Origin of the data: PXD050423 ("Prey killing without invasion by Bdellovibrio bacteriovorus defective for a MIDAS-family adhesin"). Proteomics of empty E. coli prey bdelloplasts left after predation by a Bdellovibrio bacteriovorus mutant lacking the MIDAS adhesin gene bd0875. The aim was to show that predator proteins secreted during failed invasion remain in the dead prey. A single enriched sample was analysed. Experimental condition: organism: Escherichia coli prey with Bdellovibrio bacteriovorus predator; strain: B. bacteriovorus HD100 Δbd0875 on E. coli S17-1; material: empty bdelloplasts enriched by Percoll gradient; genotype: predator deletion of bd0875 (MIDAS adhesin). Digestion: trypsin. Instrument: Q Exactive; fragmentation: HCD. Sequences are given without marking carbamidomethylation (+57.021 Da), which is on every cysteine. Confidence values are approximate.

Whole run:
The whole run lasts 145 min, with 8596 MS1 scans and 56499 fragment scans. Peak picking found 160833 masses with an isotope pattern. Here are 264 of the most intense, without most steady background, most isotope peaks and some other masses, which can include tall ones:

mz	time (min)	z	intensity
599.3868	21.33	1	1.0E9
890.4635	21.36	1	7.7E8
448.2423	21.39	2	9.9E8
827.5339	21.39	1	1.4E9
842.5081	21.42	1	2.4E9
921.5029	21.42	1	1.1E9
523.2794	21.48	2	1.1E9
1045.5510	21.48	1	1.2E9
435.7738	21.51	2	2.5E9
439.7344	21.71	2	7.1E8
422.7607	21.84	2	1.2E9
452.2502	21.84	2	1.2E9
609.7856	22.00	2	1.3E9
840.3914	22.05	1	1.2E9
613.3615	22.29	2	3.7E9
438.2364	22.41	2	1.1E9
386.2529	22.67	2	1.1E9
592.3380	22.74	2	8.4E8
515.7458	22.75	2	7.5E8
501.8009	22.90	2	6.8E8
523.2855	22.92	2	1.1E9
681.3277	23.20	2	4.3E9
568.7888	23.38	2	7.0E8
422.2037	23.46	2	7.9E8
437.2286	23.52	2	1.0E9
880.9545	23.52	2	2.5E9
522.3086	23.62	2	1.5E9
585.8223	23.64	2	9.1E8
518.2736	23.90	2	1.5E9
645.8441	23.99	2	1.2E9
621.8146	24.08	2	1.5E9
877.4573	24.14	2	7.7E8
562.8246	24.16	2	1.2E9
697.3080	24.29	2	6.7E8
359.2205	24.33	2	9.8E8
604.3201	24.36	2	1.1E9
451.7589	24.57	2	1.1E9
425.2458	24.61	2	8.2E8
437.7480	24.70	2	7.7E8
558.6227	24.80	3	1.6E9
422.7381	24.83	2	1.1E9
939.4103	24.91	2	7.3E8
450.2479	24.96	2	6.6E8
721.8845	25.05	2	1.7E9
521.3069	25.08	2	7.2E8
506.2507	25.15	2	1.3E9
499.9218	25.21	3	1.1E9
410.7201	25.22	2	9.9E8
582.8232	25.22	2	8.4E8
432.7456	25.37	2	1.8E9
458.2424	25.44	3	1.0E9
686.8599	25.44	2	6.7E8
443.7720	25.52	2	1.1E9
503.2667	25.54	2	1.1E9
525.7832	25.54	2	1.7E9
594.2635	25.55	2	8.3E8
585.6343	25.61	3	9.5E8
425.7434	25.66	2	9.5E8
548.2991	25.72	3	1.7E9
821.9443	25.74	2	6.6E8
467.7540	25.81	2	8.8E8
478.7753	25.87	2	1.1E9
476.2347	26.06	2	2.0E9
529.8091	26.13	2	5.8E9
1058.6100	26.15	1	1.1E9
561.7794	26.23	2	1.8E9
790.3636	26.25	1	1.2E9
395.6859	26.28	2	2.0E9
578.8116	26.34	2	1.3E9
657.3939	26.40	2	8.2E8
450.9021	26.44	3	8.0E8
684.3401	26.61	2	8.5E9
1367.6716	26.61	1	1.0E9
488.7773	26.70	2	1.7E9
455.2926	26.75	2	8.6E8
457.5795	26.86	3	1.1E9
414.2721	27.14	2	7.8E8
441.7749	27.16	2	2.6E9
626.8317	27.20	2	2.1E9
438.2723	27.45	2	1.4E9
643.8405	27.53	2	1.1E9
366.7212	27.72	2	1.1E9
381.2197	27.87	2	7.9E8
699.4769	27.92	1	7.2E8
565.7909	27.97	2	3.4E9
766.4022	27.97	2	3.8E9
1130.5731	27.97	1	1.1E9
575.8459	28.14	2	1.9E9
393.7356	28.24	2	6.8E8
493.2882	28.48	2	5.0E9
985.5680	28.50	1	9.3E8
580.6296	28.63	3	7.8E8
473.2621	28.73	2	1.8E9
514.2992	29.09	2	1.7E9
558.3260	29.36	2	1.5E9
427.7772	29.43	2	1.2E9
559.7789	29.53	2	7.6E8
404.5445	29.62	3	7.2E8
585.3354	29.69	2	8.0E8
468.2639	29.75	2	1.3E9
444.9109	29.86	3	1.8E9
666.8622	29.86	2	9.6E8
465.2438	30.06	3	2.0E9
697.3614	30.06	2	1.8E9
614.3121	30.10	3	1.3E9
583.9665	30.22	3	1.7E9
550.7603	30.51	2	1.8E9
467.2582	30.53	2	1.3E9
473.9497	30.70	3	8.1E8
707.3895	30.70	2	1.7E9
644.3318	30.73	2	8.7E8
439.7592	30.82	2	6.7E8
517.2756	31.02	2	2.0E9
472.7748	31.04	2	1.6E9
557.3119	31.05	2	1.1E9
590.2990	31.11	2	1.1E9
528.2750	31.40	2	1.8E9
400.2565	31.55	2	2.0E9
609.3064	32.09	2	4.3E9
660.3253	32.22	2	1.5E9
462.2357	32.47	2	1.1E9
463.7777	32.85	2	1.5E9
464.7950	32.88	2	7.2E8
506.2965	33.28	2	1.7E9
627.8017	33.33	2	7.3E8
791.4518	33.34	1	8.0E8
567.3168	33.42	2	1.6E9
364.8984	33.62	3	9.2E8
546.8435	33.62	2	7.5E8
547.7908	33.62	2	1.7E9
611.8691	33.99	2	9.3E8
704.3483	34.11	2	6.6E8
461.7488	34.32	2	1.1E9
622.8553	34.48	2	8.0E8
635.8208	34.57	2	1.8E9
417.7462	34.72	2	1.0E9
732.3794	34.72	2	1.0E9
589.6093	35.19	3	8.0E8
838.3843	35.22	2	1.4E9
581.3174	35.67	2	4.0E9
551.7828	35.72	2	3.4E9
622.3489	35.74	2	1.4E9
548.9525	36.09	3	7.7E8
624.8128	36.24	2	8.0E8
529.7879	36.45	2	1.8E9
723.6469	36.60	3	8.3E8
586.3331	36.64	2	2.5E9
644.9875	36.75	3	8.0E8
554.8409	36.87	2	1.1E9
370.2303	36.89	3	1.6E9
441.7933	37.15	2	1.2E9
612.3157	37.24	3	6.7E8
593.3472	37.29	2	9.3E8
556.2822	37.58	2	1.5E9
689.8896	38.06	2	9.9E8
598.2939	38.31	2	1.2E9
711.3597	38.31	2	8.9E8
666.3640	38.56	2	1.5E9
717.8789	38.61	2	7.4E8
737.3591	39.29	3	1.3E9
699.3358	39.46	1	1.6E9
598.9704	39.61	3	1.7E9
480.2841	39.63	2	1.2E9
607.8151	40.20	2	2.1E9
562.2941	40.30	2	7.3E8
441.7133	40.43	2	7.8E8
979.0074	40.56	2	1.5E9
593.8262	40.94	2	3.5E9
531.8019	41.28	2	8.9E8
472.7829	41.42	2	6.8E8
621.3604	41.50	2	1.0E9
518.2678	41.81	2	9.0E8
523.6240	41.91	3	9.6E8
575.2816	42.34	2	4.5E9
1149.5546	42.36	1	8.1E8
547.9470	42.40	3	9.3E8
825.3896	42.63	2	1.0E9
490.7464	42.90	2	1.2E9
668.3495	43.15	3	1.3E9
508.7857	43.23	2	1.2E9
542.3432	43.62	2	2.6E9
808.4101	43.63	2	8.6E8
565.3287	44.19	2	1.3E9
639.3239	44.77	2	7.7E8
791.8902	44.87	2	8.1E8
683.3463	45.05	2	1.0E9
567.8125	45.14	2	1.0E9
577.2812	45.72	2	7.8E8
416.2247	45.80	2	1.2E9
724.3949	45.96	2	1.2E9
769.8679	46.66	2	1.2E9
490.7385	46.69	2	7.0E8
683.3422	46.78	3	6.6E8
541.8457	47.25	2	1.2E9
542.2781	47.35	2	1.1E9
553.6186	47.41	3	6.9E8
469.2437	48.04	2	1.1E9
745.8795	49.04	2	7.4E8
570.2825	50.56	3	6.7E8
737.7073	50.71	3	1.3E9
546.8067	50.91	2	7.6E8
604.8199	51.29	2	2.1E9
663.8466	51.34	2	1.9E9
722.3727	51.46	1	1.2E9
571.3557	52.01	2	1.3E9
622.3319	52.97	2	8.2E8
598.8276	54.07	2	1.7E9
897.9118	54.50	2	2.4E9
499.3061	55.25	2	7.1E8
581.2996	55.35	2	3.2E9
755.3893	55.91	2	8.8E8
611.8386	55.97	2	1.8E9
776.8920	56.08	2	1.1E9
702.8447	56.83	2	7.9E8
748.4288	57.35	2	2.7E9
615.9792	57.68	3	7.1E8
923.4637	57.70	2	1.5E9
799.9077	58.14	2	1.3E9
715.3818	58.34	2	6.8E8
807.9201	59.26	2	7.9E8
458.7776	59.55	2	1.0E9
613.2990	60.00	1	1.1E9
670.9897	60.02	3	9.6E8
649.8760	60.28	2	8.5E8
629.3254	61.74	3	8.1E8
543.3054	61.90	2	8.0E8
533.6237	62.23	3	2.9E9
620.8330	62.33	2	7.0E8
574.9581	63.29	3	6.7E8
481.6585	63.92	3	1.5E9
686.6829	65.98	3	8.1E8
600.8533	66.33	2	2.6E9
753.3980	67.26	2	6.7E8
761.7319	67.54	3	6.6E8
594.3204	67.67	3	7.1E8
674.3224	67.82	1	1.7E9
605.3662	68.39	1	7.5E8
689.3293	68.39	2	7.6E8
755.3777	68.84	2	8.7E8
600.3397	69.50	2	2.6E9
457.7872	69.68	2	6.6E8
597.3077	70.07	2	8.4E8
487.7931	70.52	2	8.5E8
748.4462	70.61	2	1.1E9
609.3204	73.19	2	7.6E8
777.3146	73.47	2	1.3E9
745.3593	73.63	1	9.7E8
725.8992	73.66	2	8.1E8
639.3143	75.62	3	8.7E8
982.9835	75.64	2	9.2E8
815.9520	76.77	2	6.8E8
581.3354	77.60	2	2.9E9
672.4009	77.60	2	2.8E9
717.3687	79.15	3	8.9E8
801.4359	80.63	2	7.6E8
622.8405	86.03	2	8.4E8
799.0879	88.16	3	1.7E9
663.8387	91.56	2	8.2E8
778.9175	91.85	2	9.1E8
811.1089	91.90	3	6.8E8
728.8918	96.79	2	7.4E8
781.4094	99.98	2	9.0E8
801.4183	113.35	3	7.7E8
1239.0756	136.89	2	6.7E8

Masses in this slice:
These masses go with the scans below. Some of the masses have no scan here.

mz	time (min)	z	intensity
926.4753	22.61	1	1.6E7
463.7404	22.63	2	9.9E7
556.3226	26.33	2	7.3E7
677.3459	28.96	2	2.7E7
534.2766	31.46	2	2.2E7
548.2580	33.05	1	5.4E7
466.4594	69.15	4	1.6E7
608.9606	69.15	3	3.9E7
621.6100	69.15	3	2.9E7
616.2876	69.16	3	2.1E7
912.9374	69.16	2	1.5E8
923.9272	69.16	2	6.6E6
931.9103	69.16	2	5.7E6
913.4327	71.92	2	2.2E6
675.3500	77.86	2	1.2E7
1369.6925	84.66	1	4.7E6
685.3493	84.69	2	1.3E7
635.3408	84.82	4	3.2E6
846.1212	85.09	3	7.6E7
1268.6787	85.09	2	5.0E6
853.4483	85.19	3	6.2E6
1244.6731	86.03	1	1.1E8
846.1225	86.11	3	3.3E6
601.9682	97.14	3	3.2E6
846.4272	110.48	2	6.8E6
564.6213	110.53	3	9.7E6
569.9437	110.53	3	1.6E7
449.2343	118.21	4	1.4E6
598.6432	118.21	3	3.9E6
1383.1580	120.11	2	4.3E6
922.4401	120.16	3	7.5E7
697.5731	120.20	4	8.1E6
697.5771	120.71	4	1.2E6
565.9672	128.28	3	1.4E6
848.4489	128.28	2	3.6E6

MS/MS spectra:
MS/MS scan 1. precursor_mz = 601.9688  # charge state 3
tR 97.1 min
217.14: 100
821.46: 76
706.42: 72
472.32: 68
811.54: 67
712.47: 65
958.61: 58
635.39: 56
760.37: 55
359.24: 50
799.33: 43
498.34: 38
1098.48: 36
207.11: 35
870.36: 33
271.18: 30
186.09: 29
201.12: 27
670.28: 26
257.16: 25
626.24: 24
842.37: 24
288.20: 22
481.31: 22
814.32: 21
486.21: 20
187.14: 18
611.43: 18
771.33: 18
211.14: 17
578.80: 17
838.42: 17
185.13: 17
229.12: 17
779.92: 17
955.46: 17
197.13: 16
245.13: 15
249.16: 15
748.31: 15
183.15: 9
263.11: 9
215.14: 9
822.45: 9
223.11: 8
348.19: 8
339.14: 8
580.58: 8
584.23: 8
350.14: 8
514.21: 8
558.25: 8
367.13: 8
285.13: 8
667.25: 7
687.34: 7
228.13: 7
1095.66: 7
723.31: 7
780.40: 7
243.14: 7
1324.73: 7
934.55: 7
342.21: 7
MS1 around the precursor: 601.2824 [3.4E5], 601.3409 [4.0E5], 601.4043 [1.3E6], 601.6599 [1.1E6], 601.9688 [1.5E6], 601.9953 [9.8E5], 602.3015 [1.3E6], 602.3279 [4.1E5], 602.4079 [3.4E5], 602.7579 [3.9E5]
Fragment assignments: 288.20: y2 +LR, 359.24: y3 +A, 472.32: y4 +I, 635.39: y5 +Y, 706.42: y6 +A, 821.46: y7 +D, 934.55: y8 +I, 760.37: y13^2+, 838.42: y15^2+ +GV, 186.09: b3 +AGG, 670.28: b7, 799.33: b8 +E, 870.36: b9 +A, 1098.48: b11 +ID, 271.18: y2-NH3, 342.21: y3-NH3, 771.33: a8, 842.37: a9, 185.13: internal AI, 201.12: internal ID-CO, 229.12: internal ID, 348.19: internal VFT, 350.14: internal DAY
Top candidate: AGGVFTDEAIDAYIALR with a sodium ion in place of a proton (+21.982 Da) (unlocalised) (confidence 90%)

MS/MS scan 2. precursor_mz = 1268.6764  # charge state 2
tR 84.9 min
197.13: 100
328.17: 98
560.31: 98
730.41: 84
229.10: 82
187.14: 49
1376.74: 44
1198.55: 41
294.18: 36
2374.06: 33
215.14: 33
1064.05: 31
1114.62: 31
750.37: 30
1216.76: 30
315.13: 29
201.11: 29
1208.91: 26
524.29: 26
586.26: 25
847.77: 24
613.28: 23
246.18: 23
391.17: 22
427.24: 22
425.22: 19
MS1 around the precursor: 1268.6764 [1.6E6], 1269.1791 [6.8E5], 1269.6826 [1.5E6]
Fragment assignments: 246.18: y2 +VK, 560.31: y5 +GQE, 730.41: y7 +GI, 1114.62: y11, 1376.74: y13 +YV, 215.14: b2 +TI, 197.13: b2-H2O, 294.18: b3-H2O, 187.14: a2, 201.11: internal PM-CO, 229.10: internal PM, 315.13: internal GQE, 328.17: internal VPM, 425.22: internal PVPM, 427.24: internal VPMV, 524.29: internal PVPMV
Top candidate: TIPVPMVVGHEYVGEVVGIGQEVK (confidence 90%)

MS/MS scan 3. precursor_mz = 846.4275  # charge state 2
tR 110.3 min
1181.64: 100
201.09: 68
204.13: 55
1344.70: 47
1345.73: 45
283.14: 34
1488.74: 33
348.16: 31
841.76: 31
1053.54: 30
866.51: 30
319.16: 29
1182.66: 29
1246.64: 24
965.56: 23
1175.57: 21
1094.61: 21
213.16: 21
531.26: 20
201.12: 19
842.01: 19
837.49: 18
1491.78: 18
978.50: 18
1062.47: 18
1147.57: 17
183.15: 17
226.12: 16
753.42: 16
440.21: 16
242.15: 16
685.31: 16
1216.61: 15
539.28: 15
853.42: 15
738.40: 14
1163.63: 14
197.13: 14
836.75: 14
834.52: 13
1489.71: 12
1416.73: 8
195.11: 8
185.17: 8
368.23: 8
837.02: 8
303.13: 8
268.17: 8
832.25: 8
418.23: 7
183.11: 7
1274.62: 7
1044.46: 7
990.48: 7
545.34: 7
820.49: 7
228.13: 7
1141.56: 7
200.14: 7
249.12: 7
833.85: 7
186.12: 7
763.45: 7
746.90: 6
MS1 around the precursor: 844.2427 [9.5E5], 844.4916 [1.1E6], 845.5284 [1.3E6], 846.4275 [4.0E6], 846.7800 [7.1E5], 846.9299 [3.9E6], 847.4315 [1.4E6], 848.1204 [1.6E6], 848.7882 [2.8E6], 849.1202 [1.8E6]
Fragment assignments: none made
Top candidate: not identified

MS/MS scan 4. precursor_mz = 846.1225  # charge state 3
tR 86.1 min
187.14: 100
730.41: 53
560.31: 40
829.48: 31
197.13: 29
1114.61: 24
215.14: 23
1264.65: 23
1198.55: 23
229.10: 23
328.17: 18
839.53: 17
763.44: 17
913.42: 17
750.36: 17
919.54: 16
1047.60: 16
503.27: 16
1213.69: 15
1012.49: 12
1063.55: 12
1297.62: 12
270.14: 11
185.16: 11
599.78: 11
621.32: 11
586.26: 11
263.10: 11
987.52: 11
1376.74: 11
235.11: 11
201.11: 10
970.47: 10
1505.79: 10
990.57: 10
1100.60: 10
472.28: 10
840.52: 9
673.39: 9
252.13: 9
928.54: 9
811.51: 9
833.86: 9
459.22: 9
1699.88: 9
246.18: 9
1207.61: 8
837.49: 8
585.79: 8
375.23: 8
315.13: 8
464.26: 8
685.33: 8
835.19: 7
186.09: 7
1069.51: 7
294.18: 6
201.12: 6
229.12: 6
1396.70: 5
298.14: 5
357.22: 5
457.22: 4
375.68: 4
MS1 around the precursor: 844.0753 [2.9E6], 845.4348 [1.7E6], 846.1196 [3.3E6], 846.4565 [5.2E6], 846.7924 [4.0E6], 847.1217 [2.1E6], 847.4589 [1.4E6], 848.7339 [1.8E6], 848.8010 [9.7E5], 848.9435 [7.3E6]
The same neutral mass as scan 2, in a different charge state. Recurring here: that scan's b2, y2, y5, y7, y11 and y13.
Fragment assignments: 246.18: y2 +VK, 375.23: y3 +E, 560.31: y5 +GQ, 673.39: y6 +I, 730.41: y7 +G, 829.48: y8 +V, 928.54: y9 +V, 1114.61: y11 +GE, 1213.69: y12 +V, 1376.74: y13 +Y, 1505.79: y14 +E, 1699.88: y16 +GH, 1063.55: y20^2+, 215.14: b2 +TI, 837.49: b8, 357.22: y3-H2O, 197.13: b2-H2O, 294.18: b3-H2O, 187.14: a2, 186.09: internal GQ, 201.11: internal PM-CO, 201.12: internal EV-CO, 229.10: internal PM, 229.12: internal EV, 315.13: internal GQE, 328.17: internal VPM, 621.32: internal PMVVGH
Top candidate: TIPVPMVVGHEYVGEVVGIGQEVK (confidence 99%)

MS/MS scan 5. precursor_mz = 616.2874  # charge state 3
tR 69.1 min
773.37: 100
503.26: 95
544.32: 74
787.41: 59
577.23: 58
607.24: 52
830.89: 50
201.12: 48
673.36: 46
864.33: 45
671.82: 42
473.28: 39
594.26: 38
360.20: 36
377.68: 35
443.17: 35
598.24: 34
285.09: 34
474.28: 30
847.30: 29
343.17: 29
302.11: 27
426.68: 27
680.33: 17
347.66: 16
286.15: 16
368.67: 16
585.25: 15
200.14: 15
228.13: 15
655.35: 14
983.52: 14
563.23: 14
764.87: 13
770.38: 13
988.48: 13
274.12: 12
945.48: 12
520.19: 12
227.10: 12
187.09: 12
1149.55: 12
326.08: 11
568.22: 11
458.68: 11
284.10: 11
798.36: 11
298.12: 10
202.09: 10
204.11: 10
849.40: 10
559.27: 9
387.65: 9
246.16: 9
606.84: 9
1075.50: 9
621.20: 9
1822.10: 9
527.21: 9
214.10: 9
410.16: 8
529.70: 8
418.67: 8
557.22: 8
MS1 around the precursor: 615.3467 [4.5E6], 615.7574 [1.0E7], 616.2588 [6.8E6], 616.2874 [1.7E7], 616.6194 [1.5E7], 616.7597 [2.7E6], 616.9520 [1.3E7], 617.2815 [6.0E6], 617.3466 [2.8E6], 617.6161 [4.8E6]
Fragment assignments: 246.16: y2 +AR, 360.20: y3 +N, 473.28: y4 +L, 544.32: y5 +A, 673.36: y6 +E, 787.41: y7 +N, 983.52: y9 +PV, 680.33: y12^2+ +QPE[+21.9819], 773.37: y13^2+ +W, 830.89: y14^2+ +D, 302.11: b2 +WD, 864.33: b6, 343.17: y3-NH3, 655.35: y6-H2O, 770.38: y7-NH3, 559.27: y10-NH3^2+, 671.82: y12-NH3^2+, 764.87: y13-NH3^2+, 284.10: b2-H2O, 598.24: b4-H2O, 847.30: b6-NH3, 274.12: a2, 200.14: internal LN-CO, 228.13: internal LN, 563.23: internal WQPE[+21.9819]
Top candidate: WDWQPEPVNEALNAR + a sodium ion in place of a proton (+21.982 Da) (site open) (confidence 85%)

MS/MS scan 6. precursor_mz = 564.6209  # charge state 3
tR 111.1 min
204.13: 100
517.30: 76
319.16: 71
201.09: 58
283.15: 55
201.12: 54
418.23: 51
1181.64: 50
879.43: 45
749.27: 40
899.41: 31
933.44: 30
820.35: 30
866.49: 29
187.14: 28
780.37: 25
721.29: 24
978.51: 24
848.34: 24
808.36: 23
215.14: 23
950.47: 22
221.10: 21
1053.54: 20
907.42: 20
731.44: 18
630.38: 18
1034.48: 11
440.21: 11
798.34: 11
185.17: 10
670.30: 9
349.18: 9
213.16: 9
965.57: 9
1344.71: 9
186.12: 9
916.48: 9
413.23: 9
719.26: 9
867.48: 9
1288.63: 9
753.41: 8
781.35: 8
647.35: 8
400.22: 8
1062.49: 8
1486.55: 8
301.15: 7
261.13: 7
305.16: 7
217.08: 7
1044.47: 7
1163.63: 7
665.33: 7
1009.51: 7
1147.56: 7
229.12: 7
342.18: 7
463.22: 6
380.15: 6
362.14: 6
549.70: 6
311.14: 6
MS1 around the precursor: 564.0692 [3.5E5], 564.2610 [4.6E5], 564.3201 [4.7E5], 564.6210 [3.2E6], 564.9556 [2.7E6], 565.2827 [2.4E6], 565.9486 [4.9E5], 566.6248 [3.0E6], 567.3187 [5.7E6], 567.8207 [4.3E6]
Fragment assignments: 204.13: y2 +GK, 319.16: y3 +D, 418.23: y4 +V, 517.30: y5 +V, 630.38: y6 +I, 731.44: y7 +T, 1181.64: y11, 1344.71: y12 +Y, 201.09: b2 +AE, 749.27: b6, 848.34: b7 +V, 1062.49: b9 +LT, 186.12: y2-H2O, 301.15: y3-H2O, 400.22: y4-H2O, 1163.63: y11-H2O, 1044.47: b9-H2O, 721.29: a6, 820.35: a7, 1034.48: a9, 185.17: internal VL-CO, 187.14: internal LT-CO, 213.16: internal VL, 215.14: internal LT, 283.15: internal FY-CO, 311.14: internal FY
Top candidate: AEFYSEVLTIVVDGK, carrying a sodium ion in place of a proton (+21.982 Da) at an undetermined site (confidence 90%)

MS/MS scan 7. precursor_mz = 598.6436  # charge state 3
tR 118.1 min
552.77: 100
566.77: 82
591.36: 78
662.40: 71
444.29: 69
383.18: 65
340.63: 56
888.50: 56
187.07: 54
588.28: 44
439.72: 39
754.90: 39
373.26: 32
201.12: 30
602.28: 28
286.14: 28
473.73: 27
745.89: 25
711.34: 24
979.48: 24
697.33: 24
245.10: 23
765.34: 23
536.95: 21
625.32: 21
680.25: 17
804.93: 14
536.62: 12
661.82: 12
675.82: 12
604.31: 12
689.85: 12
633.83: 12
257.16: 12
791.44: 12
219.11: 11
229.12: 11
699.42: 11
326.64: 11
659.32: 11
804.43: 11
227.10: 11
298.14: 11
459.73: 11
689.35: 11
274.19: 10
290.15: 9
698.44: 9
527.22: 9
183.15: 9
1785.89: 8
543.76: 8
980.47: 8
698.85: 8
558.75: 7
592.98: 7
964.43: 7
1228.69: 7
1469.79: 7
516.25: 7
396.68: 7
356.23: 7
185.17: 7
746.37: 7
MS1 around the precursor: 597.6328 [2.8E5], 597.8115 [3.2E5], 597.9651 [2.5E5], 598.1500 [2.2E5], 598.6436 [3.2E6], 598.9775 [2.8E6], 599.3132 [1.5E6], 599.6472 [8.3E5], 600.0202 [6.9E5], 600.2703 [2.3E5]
Fragment assignments: 274.19: y2 +VR, 373.26: y3 +V, 444.29: y4 +A, 591.36: y5 +F, 662.40: y6 +A, 791.44: y7 +E, 888.50: y8 +P, 754.90: y13^2+, 804.43: y14^2+ +V, 536.62: y14^3+, 187.07: b2 +GE, 286.14: b3 +V, 257.16: y2-NH3, 356.23: y3-NH3, 689.35: y12-H2O^2+, 745.89: y13-H2O^2+, 746.37: y13-NH3^2+, 290.15: internal AFA, 298.14: internal PEA, 516.25: internal PEAFA, 536.95: y14^3+ isotope, 689.85: y12-H2O^2+ isotope, 804.93: y14^2+ isotope
Top candidate: GEVLENLIPEAFAVVR with a calcium ion in place of two protons (+37.947 Da) (unlocalised) (confidence 90%)

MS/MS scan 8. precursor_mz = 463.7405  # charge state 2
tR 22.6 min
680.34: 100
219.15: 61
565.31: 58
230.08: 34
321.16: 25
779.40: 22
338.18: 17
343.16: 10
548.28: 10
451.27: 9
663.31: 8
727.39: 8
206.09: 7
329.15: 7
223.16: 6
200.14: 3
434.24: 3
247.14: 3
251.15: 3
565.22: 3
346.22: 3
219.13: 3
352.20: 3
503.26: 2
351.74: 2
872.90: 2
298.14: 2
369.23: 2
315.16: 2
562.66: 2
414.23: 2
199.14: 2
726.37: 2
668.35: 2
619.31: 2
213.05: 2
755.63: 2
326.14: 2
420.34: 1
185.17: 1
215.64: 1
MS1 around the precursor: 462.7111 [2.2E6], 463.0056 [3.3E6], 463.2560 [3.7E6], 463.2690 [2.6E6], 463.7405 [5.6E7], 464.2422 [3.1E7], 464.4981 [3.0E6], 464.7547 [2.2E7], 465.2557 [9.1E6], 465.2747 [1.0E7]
Fragment assignments: 338.18: y2 +YR, 451.27: y3 +I, 565.31: y4 +N, 680.34: y5 +D, 779.40: y6 +V, 247.14: b2 +FV, 321.16: y2-NH3, 434.24: y3-NH3, 548.28: y4-NH3, 663.31: y5-NH3, 219.15: a2, 230.08: internal DN, 329.15: internal VDN, 343.16: internal DNI
Top candidate: FVDNIYR (confidence 99%)

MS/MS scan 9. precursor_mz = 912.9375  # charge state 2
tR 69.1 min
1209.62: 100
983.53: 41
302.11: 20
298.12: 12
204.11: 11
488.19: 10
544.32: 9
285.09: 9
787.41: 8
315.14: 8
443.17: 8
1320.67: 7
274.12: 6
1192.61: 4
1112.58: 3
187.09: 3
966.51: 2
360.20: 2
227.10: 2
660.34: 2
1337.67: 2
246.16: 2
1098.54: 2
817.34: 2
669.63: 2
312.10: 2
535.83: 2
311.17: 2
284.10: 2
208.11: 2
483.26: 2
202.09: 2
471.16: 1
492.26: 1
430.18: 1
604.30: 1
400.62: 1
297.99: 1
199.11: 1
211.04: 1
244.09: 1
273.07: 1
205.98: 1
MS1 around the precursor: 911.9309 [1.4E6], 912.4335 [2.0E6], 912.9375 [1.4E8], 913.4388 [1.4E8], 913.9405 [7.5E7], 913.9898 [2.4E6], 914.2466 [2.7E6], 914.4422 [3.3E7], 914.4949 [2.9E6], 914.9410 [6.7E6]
Against scan 5, this peptide measures about 21.98 Da lighter. The peaks in common include scan 5's b2, y2, y3, y5, y7 and y9.
Fragment assignments: 246.16: y2 +AR, 360.20: y3 +N, 544.32: y5 +AL, 787.41: y7 +NE, 983.53: y9 +PV, 492.26: y9^2+, 1112.58: y10 +E, 1209.62: y11 +P, 1337.67: y12 +Q, 302.11: b2 +WD, 488.19: b3 +W, 966.51: y9-NH3, 483.26: y9-H2O^2+, 1192.61: y11-NH3, 1320.67: y12-NH3, 660.34: y12-H2O^2+, 284.10: b2-H2O, 274.12: a2, 199.11: internal PE-CO, 227.10: internal PE, 244.09: internal NE, 311.17: internal PVN, 315.14: internal WQ
Top candidate: WDWQPEPVNEALNAR (confidence 99%)

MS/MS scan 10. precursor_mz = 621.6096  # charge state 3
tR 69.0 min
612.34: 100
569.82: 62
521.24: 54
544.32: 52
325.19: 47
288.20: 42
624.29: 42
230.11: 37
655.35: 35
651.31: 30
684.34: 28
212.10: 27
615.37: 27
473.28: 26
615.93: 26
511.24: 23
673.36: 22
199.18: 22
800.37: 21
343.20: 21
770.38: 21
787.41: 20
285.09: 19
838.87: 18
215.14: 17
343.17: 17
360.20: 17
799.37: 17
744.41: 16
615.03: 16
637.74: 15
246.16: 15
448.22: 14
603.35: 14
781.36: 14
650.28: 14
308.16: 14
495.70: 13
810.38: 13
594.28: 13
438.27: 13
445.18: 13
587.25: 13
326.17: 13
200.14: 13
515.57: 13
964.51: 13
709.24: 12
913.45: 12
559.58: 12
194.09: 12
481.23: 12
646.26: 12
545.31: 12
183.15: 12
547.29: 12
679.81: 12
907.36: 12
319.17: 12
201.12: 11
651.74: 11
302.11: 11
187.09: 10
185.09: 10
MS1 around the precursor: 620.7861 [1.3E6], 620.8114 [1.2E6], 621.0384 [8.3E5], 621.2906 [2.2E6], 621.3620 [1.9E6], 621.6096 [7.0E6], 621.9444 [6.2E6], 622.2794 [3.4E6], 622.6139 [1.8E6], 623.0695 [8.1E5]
Relative to scan 9, this peptide measures about 37.95 Da heavier. Shared peaks include scan 9's b2, y2, y3, y5 and y7.
Fragment assignments: 246.16: y2 +AR, 360.20: y3 +N, 473.28: y4 +L, 544.32: y5 +A, 673.36: y6 +E, 787.41: y7 +N, 624.29: y11^2+, 781.36: y13^2+ +WQ, 521.24: y13^3+, 838.87: y14^2+ +D, 559.58: y14^3+, 302.11: b2 +WD, 343.17: y3-NH3, 655.35: y6-H2O, 770.38: y7-NH3, 679.81: y12-NH3^2+, 615.93: prec-NH3^3+
Top candidate: WDWQPEPVNEALNAR, carrying a calcium ion in place of two protons (+37.947 Da) at an undetermined site (confidence 90%)

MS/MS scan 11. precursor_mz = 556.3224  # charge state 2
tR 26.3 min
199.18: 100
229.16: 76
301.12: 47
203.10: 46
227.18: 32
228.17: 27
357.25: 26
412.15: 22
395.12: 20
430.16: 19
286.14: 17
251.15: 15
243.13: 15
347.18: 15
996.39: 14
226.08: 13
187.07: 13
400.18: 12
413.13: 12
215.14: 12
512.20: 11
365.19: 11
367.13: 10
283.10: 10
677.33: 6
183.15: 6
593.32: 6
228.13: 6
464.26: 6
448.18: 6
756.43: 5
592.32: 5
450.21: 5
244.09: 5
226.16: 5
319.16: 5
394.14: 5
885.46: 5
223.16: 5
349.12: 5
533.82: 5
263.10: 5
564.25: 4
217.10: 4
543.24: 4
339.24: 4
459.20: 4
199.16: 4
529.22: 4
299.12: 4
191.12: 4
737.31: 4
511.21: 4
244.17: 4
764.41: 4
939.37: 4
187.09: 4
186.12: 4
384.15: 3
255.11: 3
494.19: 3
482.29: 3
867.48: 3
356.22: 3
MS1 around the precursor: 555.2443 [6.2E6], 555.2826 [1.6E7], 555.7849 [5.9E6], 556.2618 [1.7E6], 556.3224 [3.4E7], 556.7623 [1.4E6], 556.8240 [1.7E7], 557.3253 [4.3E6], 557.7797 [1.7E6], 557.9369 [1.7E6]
Fragment assignments: 229.16: y2 +PL, 357.25: y3 +K, 756.43: y7, 885.46: y8 +E, 227.18: b2 +IL, 356.22: b3 +E, 339.24: y3-H2O, 199.18: a2, 283.10: internal ENG-H2O, 286.14: internal GEV, 301.12: internal ENG, 400.18: internal NGEV, 430.16: internal ENGE
Top candidate: ILENGEVKPL (confidence 25%)

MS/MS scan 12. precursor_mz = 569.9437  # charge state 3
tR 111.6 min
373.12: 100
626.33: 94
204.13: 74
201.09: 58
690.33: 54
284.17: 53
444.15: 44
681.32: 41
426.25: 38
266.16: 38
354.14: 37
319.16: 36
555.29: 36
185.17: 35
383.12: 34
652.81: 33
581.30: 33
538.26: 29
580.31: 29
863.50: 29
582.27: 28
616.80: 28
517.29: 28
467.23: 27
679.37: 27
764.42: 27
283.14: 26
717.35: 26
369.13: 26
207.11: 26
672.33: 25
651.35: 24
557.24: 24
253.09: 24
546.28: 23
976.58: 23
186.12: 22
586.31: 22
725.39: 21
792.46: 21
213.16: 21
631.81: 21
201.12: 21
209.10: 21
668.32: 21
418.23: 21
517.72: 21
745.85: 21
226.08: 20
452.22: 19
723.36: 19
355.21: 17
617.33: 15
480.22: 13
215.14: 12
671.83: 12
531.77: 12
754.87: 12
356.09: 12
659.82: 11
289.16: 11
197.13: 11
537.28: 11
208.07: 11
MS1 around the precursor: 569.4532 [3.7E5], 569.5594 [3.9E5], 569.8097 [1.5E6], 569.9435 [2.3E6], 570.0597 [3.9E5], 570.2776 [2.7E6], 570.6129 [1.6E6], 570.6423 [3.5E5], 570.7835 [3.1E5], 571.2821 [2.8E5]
Fragment assignments: 204.13: y2 +GK, 319.16: y3 +D, 418.23: y4 +V, 517.29: y5 +V, 201.09: b2 +AE, 186.12: y2-H2O, 671.83: y12-H2O^2+, 672.33: y12-NH3^2+
Top candidate: AEFYSEVLTIVVDGK + a calcium ion in place of two protons (+37.947 Da) (site open) (confidence 40%)

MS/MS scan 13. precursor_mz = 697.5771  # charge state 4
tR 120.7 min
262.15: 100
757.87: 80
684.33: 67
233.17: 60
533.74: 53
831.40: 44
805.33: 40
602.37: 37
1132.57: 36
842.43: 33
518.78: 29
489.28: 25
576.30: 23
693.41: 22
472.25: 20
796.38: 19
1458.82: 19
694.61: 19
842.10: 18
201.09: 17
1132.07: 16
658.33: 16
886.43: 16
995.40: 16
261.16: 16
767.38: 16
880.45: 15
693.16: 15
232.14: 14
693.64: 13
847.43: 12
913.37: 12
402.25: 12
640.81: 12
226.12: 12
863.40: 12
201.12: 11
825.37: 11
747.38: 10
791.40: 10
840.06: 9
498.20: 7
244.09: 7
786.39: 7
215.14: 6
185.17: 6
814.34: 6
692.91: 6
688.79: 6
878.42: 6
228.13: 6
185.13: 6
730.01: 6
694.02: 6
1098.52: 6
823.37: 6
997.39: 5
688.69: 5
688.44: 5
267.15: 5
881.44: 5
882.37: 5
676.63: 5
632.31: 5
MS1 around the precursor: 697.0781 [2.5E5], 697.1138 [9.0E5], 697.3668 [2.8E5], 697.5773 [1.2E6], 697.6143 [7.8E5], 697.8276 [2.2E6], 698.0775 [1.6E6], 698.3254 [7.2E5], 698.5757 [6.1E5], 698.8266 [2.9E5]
Fragment assignments: 232.14: y2 +GR, 402.25: y4 +AV, 489.28: y5 +S, 602.37: y6 +L, 880.45: y8 +YD, 518.78: y9^2+ +R, 576.30: y10^2+ +D, 640.81: y11^2+ +E, 684.33: y12^2+ +S, 757.87: y13^2+ +F, 831.40: y14^2+ +F, 767.38: y19^3+, 796.38: y20^3+ +S, 201.09: b2 +EA, 472.25: y5-NH3, 632.31: y11-NH3^2+, 995.40: b9-H2O, 228.13: internal AVG
Top candidate: EAAESLFENLFFSEDRYDLSAVGR + a sodium ion in place of a proton (+21.982 Da) (site open) (confidence 90%)

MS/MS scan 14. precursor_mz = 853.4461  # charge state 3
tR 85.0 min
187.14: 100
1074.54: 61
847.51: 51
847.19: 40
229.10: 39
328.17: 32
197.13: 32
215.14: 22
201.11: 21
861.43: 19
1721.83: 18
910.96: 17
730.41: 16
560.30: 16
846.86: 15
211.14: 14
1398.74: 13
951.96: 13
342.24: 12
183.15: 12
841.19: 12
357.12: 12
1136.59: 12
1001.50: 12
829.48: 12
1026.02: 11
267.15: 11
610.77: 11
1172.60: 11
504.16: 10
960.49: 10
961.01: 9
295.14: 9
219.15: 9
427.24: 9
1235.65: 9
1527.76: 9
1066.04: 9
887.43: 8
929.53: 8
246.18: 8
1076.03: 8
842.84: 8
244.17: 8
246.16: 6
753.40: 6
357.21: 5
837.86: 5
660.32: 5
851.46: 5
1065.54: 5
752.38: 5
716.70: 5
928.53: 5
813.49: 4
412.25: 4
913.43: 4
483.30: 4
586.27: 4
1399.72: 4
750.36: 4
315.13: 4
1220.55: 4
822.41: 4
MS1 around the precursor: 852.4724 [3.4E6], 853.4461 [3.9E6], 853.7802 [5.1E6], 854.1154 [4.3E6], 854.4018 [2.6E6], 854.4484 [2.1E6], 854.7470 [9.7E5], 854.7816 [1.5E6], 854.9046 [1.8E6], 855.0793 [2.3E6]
Relative to scan 4, the neutral mass is about 21.97 Da heavier. Recurring here: scan 4's b2, y2, y5, y7, y8 and y9. Shifted by that mass, divided by the ion's charge: scan 4's y11 to 1136.59, y12 to 1235.65, y14 to 1527.76, y16 to 1721.83, y20^2+ to 1074.54.
Fragment assignments: 246.18: y2 +VK, 560.30: y5 +GQE, 730.41: y7 +GI, 829.48: y8 +V, 928.53: y9 +V, 1136.59: y11 +GE[+21.9819], 1235.65: y12 +V, 1398.74: y13 +Y, 1527.76: y14 +E, 1721.83: y16 +GH, 861.43: y16^2+, 910.96: y17^2+ +V, 960.49: y18^2+ +V, 1026.02: y19^2+ +M, 1074.54: y20^2+ +P, 1172.60: y22^2+ +PV, 215.14: b2 +TI, 357.21: y3-H2O, 1065.54: y20-H2O^2+, 1066.04: y20-NH3^2+, 197.13: b2-H2O, 187.14: a2, 183.15: internal IP-CO, 201.11: internal PM-CO, 211.14: internal IP, 229.10: internal PM, 315.13: internal GQE, 328.17: internal VPM, 427.24: internal VPMV
Top candidate: TIPVPMVVGHEYVGEVVGIGQEVK and a sodium ion in place of a proton (+21.982 Da), position not fixed by the fragments (confidence 90%)

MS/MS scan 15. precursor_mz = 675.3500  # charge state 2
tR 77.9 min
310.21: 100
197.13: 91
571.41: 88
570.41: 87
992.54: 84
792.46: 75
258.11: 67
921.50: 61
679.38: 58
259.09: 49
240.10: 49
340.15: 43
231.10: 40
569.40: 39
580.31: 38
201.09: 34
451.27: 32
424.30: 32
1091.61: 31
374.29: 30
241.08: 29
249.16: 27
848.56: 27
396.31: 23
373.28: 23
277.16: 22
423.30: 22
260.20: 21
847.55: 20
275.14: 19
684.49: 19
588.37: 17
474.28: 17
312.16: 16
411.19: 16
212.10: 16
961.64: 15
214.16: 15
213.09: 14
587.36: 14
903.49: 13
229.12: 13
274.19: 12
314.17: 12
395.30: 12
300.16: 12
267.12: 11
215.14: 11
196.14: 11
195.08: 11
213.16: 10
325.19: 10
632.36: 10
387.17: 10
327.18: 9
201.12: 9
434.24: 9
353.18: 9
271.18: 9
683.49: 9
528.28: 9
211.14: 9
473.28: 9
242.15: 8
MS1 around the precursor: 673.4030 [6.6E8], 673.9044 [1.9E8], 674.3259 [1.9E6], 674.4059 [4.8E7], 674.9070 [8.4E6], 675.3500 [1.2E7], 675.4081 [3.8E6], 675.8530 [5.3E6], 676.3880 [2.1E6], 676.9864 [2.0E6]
Fragment assignments: 451.27: y3 +YLR, 580.31: y4 +E, 679.38: y5 +V, 792.46: y6 +L, 921.50: y7 +E, 992.54: y8 +A, 1091.61: y9 +V, 259.09: b2 +EE, 271.18: y2-NH3, 434.24: y3-NH3, 903.49: y7-H2O, 241.08: b2-H2O, 340.15: b3-H2O, 411.19: b4-H2O, 231.10: a2, 300.16: internal EVA, 314.17: internal AEL
Top candidate: EEVAELVEYLR (confidence 99%)

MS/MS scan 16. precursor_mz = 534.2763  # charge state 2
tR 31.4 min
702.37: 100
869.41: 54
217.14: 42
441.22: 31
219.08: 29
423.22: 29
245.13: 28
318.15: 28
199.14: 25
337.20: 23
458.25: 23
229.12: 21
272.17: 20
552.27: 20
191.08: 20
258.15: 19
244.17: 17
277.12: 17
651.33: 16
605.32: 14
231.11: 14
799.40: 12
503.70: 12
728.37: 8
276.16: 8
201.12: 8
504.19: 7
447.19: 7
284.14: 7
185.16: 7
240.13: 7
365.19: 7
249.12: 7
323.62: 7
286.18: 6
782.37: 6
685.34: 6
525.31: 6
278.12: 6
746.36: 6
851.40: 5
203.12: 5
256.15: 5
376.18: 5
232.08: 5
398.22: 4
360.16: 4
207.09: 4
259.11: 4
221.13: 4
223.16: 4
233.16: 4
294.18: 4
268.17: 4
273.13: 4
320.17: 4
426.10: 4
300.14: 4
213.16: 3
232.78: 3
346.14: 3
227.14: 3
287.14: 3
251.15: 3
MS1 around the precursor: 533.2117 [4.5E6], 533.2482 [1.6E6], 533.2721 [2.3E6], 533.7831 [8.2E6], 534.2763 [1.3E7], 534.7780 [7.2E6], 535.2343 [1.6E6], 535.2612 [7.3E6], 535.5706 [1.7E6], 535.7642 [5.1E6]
Fragment assignments: 276.16: y2 +EK, 423.22: y3 +F, 552.27: y4 +E, 651.33: y5 +V, 782.37: y6 +M, 869.41: y7 +S, 199.14: b2 +VV, 286.18: b3 +S, 258.15: y2-H2O, 851.40: y7-H2O, 268.17: b3-H2O, 300.14: internal VSM-H2O, 318.15: internal VSM, 360.16: internal MVE, 376.18: internal VEF
Top candidate: VVSMVEFEK (confidence 99%)
Likely also present: GGLHPFPWR/2 at m/z 533.78, with 365.19: b4, 458.25: y3, 605.32: y4, 702.37: y5

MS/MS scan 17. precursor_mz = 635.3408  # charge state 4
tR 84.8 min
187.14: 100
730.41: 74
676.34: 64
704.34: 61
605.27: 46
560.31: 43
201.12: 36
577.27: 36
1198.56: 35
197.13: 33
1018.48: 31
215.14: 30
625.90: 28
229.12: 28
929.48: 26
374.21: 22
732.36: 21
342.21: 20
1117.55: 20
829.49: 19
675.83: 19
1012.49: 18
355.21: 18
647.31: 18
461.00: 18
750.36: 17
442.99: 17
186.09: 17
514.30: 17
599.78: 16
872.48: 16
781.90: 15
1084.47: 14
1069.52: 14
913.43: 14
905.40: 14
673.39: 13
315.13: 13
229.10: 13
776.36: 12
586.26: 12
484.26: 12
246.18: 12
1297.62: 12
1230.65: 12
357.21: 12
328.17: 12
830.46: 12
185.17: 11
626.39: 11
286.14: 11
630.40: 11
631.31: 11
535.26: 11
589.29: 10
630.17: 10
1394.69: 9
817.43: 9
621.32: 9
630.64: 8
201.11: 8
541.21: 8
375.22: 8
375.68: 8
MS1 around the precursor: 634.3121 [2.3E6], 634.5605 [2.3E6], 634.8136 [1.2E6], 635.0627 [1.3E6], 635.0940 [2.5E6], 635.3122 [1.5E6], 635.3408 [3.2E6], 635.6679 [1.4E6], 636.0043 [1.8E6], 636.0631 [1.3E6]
Fragment assignments: 246.18: y2 +VK, 375.22: y3 +E, 560.31: y5 +GQ, 673.39: y6 +I, 730.41: y7 +G, 829.49: y8 +V, 215.14: b2 +TI, 357.21: y3-H2O, 197.13: b2-H2O, 187.14: a2, 286.14: internal VGE, 315.13: internal GQE, 328.17: internal VPM, 484.26: internal PMVVG, 621.32: internal PMVVGH
Top candidate: TIPVPMVVGHEYVGEVVGIGQEVK via the M+2 peak (confidence 90%)

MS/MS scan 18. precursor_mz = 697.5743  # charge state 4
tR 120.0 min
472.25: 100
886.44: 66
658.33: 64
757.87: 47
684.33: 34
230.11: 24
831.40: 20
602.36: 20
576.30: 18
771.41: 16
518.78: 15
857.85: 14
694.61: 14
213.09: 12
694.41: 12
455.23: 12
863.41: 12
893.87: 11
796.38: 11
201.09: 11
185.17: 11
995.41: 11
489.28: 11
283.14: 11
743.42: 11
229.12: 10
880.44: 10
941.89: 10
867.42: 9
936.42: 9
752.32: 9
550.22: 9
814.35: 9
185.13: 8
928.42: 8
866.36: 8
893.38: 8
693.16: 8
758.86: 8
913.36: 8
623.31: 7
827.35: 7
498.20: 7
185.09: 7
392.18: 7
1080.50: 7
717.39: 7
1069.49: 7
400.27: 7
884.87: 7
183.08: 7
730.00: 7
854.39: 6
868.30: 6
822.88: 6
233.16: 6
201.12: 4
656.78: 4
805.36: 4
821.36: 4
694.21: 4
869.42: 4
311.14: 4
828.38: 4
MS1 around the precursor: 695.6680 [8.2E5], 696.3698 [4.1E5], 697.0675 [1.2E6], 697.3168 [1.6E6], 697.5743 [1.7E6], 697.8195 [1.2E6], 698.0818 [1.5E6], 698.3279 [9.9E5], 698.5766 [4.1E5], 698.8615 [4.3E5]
Fragment assignments: 489.28: y5, 602.36: y6 +L, 717.39: y7 +D, 518.78: y9^2+ +RY, 576.30: y10^2+ +D, 684.33: y12^2+ +SE, 757.87: y13^2+ +F, 831.40: y14^2+ +F, 796.38: y20^3+, 201.09: b2 +EA, 472.25: y5-NH3, 822.88: y14-NH3^2+, 183.08: b2-H2O, 995.41: b9-H2O, 392.18: internal YDL, 550.22: internal DRYD
Top candidate: EAAESLFENLFFSEDRYDLSAVGR with a sodium ion in place of a proton (+21.982 Da); the site is not settled (confidence 40%)

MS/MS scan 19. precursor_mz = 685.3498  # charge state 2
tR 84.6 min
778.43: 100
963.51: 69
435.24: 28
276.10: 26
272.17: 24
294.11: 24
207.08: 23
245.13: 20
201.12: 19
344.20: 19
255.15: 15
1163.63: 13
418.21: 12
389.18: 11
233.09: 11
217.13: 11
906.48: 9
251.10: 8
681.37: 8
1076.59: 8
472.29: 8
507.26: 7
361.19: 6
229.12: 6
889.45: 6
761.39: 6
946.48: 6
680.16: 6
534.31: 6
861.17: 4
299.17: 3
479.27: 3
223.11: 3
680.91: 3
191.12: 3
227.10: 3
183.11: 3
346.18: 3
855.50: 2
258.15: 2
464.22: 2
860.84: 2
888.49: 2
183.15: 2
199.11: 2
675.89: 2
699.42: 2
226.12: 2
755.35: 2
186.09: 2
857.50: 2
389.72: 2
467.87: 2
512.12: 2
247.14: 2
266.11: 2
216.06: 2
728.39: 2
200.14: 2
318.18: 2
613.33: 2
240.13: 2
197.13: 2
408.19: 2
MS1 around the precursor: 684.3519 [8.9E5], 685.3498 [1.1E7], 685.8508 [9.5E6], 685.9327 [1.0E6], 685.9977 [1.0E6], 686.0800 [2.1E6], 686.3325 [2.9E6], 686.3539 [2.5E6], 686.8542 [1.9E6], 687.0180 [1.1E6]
Fragment assignments: 272.17: y2 +PR, 435.24: y3 +Y, 534.31: y4 +V, 681.37: y5 +F, 778.43: y6 +P, 389.72: y6^2+, 906.48: y7 +Q, 963.51: y8 +G, 1076.59: y9 +I, 1163.63: y10 +S, 207.08: b1 +[+43.0058]-Y, 294.11: b2 +S, 464.22: b4 +IG, 255.15: y2-NH3, 418.21: y3-NH3, 761.39: y6-NH3, 889.45: y7-NH3, 946.48: y8-NH3, 276.10: b2-H2O, 389.18: b3-H2O, 266.11: a2, 183.11: internal SI-H2O, 186.09: internal GQ, 201.12: internal SI, 217.13: internal PF-CO, 226.12: internal QP, 240.13: internal SIG-H2O, 245.13: internal PF, 247.14: internal FV, 258.15: internal SIG, 299.17: internal IGQ, 344.20: internal PFV, 507.26: internal PFVY
Top candidate: [+43.0058]-YSIGQPFVYPR (confidence 90%)

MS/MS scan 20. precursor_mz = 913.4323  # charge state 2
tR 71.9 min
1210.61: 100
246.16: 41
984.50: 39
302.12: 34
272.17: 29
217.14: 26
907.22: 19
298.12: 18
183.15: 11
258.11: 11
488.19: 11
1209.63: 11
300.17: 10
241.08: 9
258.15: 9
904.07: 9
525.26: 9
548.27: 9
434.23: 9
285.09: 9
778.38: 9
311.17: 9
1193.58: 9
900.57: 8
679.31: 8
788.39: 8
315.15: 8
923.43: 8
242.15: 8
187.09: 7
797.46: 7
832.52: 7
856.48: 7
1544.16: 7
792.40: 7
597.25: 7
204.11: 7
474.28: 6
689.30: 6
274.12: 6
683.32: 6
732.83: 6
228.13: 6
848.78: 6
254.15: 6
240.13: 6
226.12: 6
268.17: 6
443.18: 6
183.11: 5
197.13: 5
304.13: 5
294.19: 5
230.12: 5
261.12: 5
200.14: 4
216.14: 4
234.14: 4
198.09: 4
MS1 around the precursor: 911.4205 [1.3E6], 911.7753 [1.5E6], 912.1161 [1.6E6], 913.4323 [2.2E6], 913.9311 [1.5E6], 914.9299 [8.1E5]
Against scan 9, this peptide measures about 0.99 Da heavier. Shared peaks include scan 9's b2, b3 and y2. Shifted by that mass: scan 9's y7 to 788.39, y9 to 984.50, y11 to 1210.61.
Fragment assignments: 246.16: y2 +AR, 474.28: y4 +LN[+0.9840], 788.39: y7 +NEA, 984.50: y9 +PV, 1210.61: y11 +PE, 302.12: b2 +WD, 488.19: b3 +W, 548.27: y10-H2O^2+, 1193.58: y11-NH3, 274.12: a2, 311.17: internal PVN
Top candidate: WDWQPEPVNEALN[+0.9840]AR (confidence 98%)

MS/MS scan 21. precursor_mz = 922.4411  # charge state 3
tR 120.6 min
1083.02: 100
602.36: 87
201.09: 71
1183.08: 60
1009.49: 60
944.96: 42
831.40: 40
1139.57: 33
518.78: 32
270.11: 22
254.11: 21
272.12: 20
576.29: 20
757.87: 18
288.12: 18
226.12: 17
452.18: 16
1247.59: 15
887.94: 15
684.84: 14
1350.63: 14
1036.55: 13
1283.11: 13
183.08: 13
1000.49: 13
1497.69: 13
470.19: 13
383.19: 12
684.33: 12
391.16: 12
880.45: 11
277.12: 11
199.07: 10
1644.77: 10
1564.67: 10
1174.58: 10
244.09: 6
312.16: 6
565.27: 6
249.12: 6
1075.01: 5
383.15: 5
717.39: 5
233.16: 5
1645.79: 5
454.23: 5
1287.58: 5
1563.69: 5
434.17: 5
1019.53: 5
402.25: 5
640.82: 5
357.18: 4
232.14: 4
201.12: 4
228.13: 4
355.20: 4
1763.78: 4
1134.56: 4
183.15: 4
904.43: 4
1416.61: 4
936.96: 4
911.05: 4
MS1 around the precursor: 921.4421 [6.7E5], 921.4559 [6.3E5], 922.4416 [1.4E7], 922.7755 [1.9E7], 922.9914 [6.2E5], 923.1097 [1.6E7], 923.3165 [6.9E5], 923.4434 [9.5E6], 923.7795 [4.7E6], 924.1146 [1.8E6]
Compared with scan 13, this peptide measures about 21.98 Da lighter. Shared peaks include that scan's y6, y8, y9^2+, y10^2+, y11^2+, y12^2+, y13^2+ and y14^2+.
Fragment assignments: 232.14: y2 +GR, 402.25: y4 +AV, 602.36: y6 +LS, 717.39: y7 +D, 880.45: y8 +Y, 1036.55: y9 +R, 518.78: y9^2+, 576.29: y10^2+ +D, 640.82: y11^2+ +E, 684.33: y12^2+ +S, 757.87: y13^2+ +F, 831.40: y14^2+ +F, 887.94: y15^2+ +L, 944.96: y16^2+ +N, 1009.49: y17^2+ +E, 1083.02: y18^2+ +F, 1139.57: y19^2+ +L, 1183.08: y20^2+ +S, 1247.59: y21^2+ +E, 1283.11: y22^2+ +A, 201.09: b2 +EA, 272.12: b3 +A, 1019.53: y9-NH3, 1134.56: y10-NH3, 1350.63: y12-NH3, 1497.69: y13-NH3, 1644.77: y14-NH3, 1000.49: y17-H2O^2+, 1174.58: y20-NH3^2+, 183.08: b2-H2O, 254.11: b3-H2O, 383.15: b4-H2O, 470.19: b5-H2O, 1287.58: b23-NH3^2+, 201.12: internal SL, 228.13: internal NL, 244.09: internal EN, 249.12: internal FE-CO, 270.11: internal AES-H2O, 277.12: internal FE, 288.12: internal AES, 357.18: internal ENL, 391.16: internal FEN, 684.84: y12^2+ isotope
Top candidate: EAAESLFENLFFSEDRYDLSAVGR (confidence 99%)

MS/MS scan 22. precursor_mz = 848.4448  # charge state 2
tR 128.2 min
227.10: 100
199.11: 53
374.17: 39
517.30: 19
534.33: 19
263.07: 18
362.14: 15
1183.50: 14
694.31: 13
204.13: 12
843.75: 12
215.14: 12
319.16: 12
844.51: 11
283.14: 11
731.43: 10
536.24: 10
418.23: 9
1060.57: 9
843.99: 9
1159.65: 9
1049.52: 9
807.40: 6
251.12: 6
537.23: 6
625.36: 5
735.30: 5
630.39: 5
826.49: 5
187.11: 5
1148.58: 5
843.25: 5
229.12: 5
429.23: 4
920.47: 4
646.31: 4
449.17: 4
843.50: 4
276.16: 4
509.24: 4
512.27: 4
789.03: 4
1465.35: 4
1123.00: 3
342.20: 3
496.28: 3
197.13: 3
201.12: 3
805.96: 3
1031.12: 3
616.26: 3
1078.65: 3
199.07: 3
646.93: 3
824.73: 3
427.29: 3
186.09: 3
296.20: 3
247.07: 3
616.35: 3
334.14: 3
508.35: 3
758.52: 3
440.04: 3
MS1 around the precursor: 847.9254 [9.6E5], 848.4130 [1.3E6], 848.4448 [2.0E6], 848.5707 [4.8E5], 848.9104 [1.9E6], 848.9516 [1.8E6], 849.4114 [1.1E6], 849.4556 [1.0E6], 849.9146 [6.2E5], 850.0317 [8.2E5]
Against scan 6, this peptide measures about 4.03 Da heavier. The peaks in common include that scan's y2, y3, y4, y5, y6 and y7.
Fragment assignments: 204.13: y2 +GK, 319.16: y3 +D, 418.23: y4 +V, 517.30: y5 +V, 630.39: y6 +I, 731.43: y7 +T, 844.51: y8 +L, 1159.65: y11 +SEV, 227.10: b2 +[+26.0157]-AE, 374.17: b3 +F, 537.23: b4 +Y, 187.11: y2-NH3, 735.30: b6-H2O, 199.11: a2, 509.24: a4, 197.13: internal LT-H2O, 201.12: internal EV-CO, 215.14: internal LT, 229.12: internal EV, 342.20: internal EVL, 427.29: internal VLTI, 429.23: internal SEVL
Top candidate: [+26.0157]-AEFYSEVLTIVVDGK (confidence 90%)

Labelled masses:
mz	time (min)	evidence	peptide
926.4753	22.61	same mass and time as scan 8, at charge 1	FVDNIYR
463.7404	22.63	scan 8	FVDNIYR
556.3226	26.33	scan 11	ILENGEVKPL (only a guess)
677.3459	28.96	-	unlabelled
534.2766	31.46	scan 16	VVSMVEFEK
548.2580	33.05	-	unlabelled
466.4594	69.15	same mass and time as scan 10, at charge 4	WDWQPEPVNEALNAR with a calcium ion in place of two protons (+37.947 Da); the site is not settled
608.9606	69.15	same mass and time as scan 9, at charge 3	WDWQPEPVNEALNAR
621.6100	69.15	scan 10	WDWQPEPVNEALNAR + a calcium ion in place of two protons (+37.947 Da) (site open)
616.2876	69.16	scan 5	WDWQPEPVNEALNAR and a sodium ion in place of a proton (+21.982 Da), position not fixed by the fragments
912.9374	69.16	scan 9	WDWQPEPVNEALNAR
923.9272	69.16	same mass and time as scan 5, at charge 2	WDWQPEPVNEALNAR and a sodium ion in place of a proton (+21.982 Da), position not fixed by the fragments
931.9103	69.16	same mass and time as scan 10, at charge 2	WDWQPEPVNEALNAR plus a calcium ion in place of two protons (+37.947 Da), site not determined
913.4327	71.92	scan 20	WDWQPEPVNEALN[+0.9840]AR
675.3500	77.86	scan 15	EEVAELVEYLR
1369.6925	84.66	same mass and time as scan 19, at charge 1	[+43.0058]-YSIGQPFVYPR
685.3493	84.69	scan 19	[+43.0058]-YSIGQPFVYPR
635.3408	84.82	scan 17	TIPVPMVVGHEYVGEVVGIGQEVK via the M+2 peak
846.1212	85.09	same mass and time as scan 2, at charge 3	TIPVPMVVGHEYVGEVVGIGQEVK
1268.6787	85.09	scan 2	TIPVPMVVGHEYVGEVVGIGQEVK
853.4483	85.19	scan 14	TIPVPMVVGHEYVGEVVGIGQEVK with a sodium ion in place of a proton (+21.982 Da); the site is not settled
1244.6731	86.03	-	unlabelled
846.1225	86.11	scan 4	TIPVPMVVGHEYVGEVVGIGQEVK
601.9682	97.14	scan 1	AGGVFTDEAIDAYIALR, carrying a sodium ion in place of a proton (+21.982 Da) at an undetermined site
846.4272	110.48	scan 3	unlabelled
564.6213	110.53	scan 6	AEFYSEVLTIVVDGK with a sodium ion in place of a proton (+21.982 Da); the site is not settled
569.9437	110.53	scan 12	AEFYSEVLTIVVDGK + a calcium ion in place of two protons (+37.947 Da) (site open) (only a guess)
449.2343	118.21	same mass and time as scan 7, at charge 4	GEVLENLIPEAFAVVR with a calcium ion in place of two protons (+37.947 Da) (unlocalised)
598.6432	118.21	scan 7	GEVLENLIPEAFAVVR and a calcium ion in place of two protons (+37.947 Da), position not fixed by the fragments
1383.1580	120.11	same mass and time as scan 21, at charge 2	EAAESLFENLFFSEDRYDLSAVGR
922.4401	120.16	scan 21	EAAESLFENLFFSEDRYDLSAVGR
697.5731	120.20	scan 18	EAAESLFENLFFSEDRYDLSAVGR, carrying a sodium ion in place of a proton (+21.982 Da) at an undetermined site (only a guess)
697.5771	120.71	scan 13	EAAESLFENLFFSEDRYDLSAVGR with a sodium ion in place of a proton (+21.982 Da); the site is not settled
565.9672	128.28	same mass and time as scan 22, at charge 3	[+26.0157]-AEFYSEVLTIVVDGK
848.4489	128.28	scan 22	[+26.0157]-AEFYSEVLTIVVDGK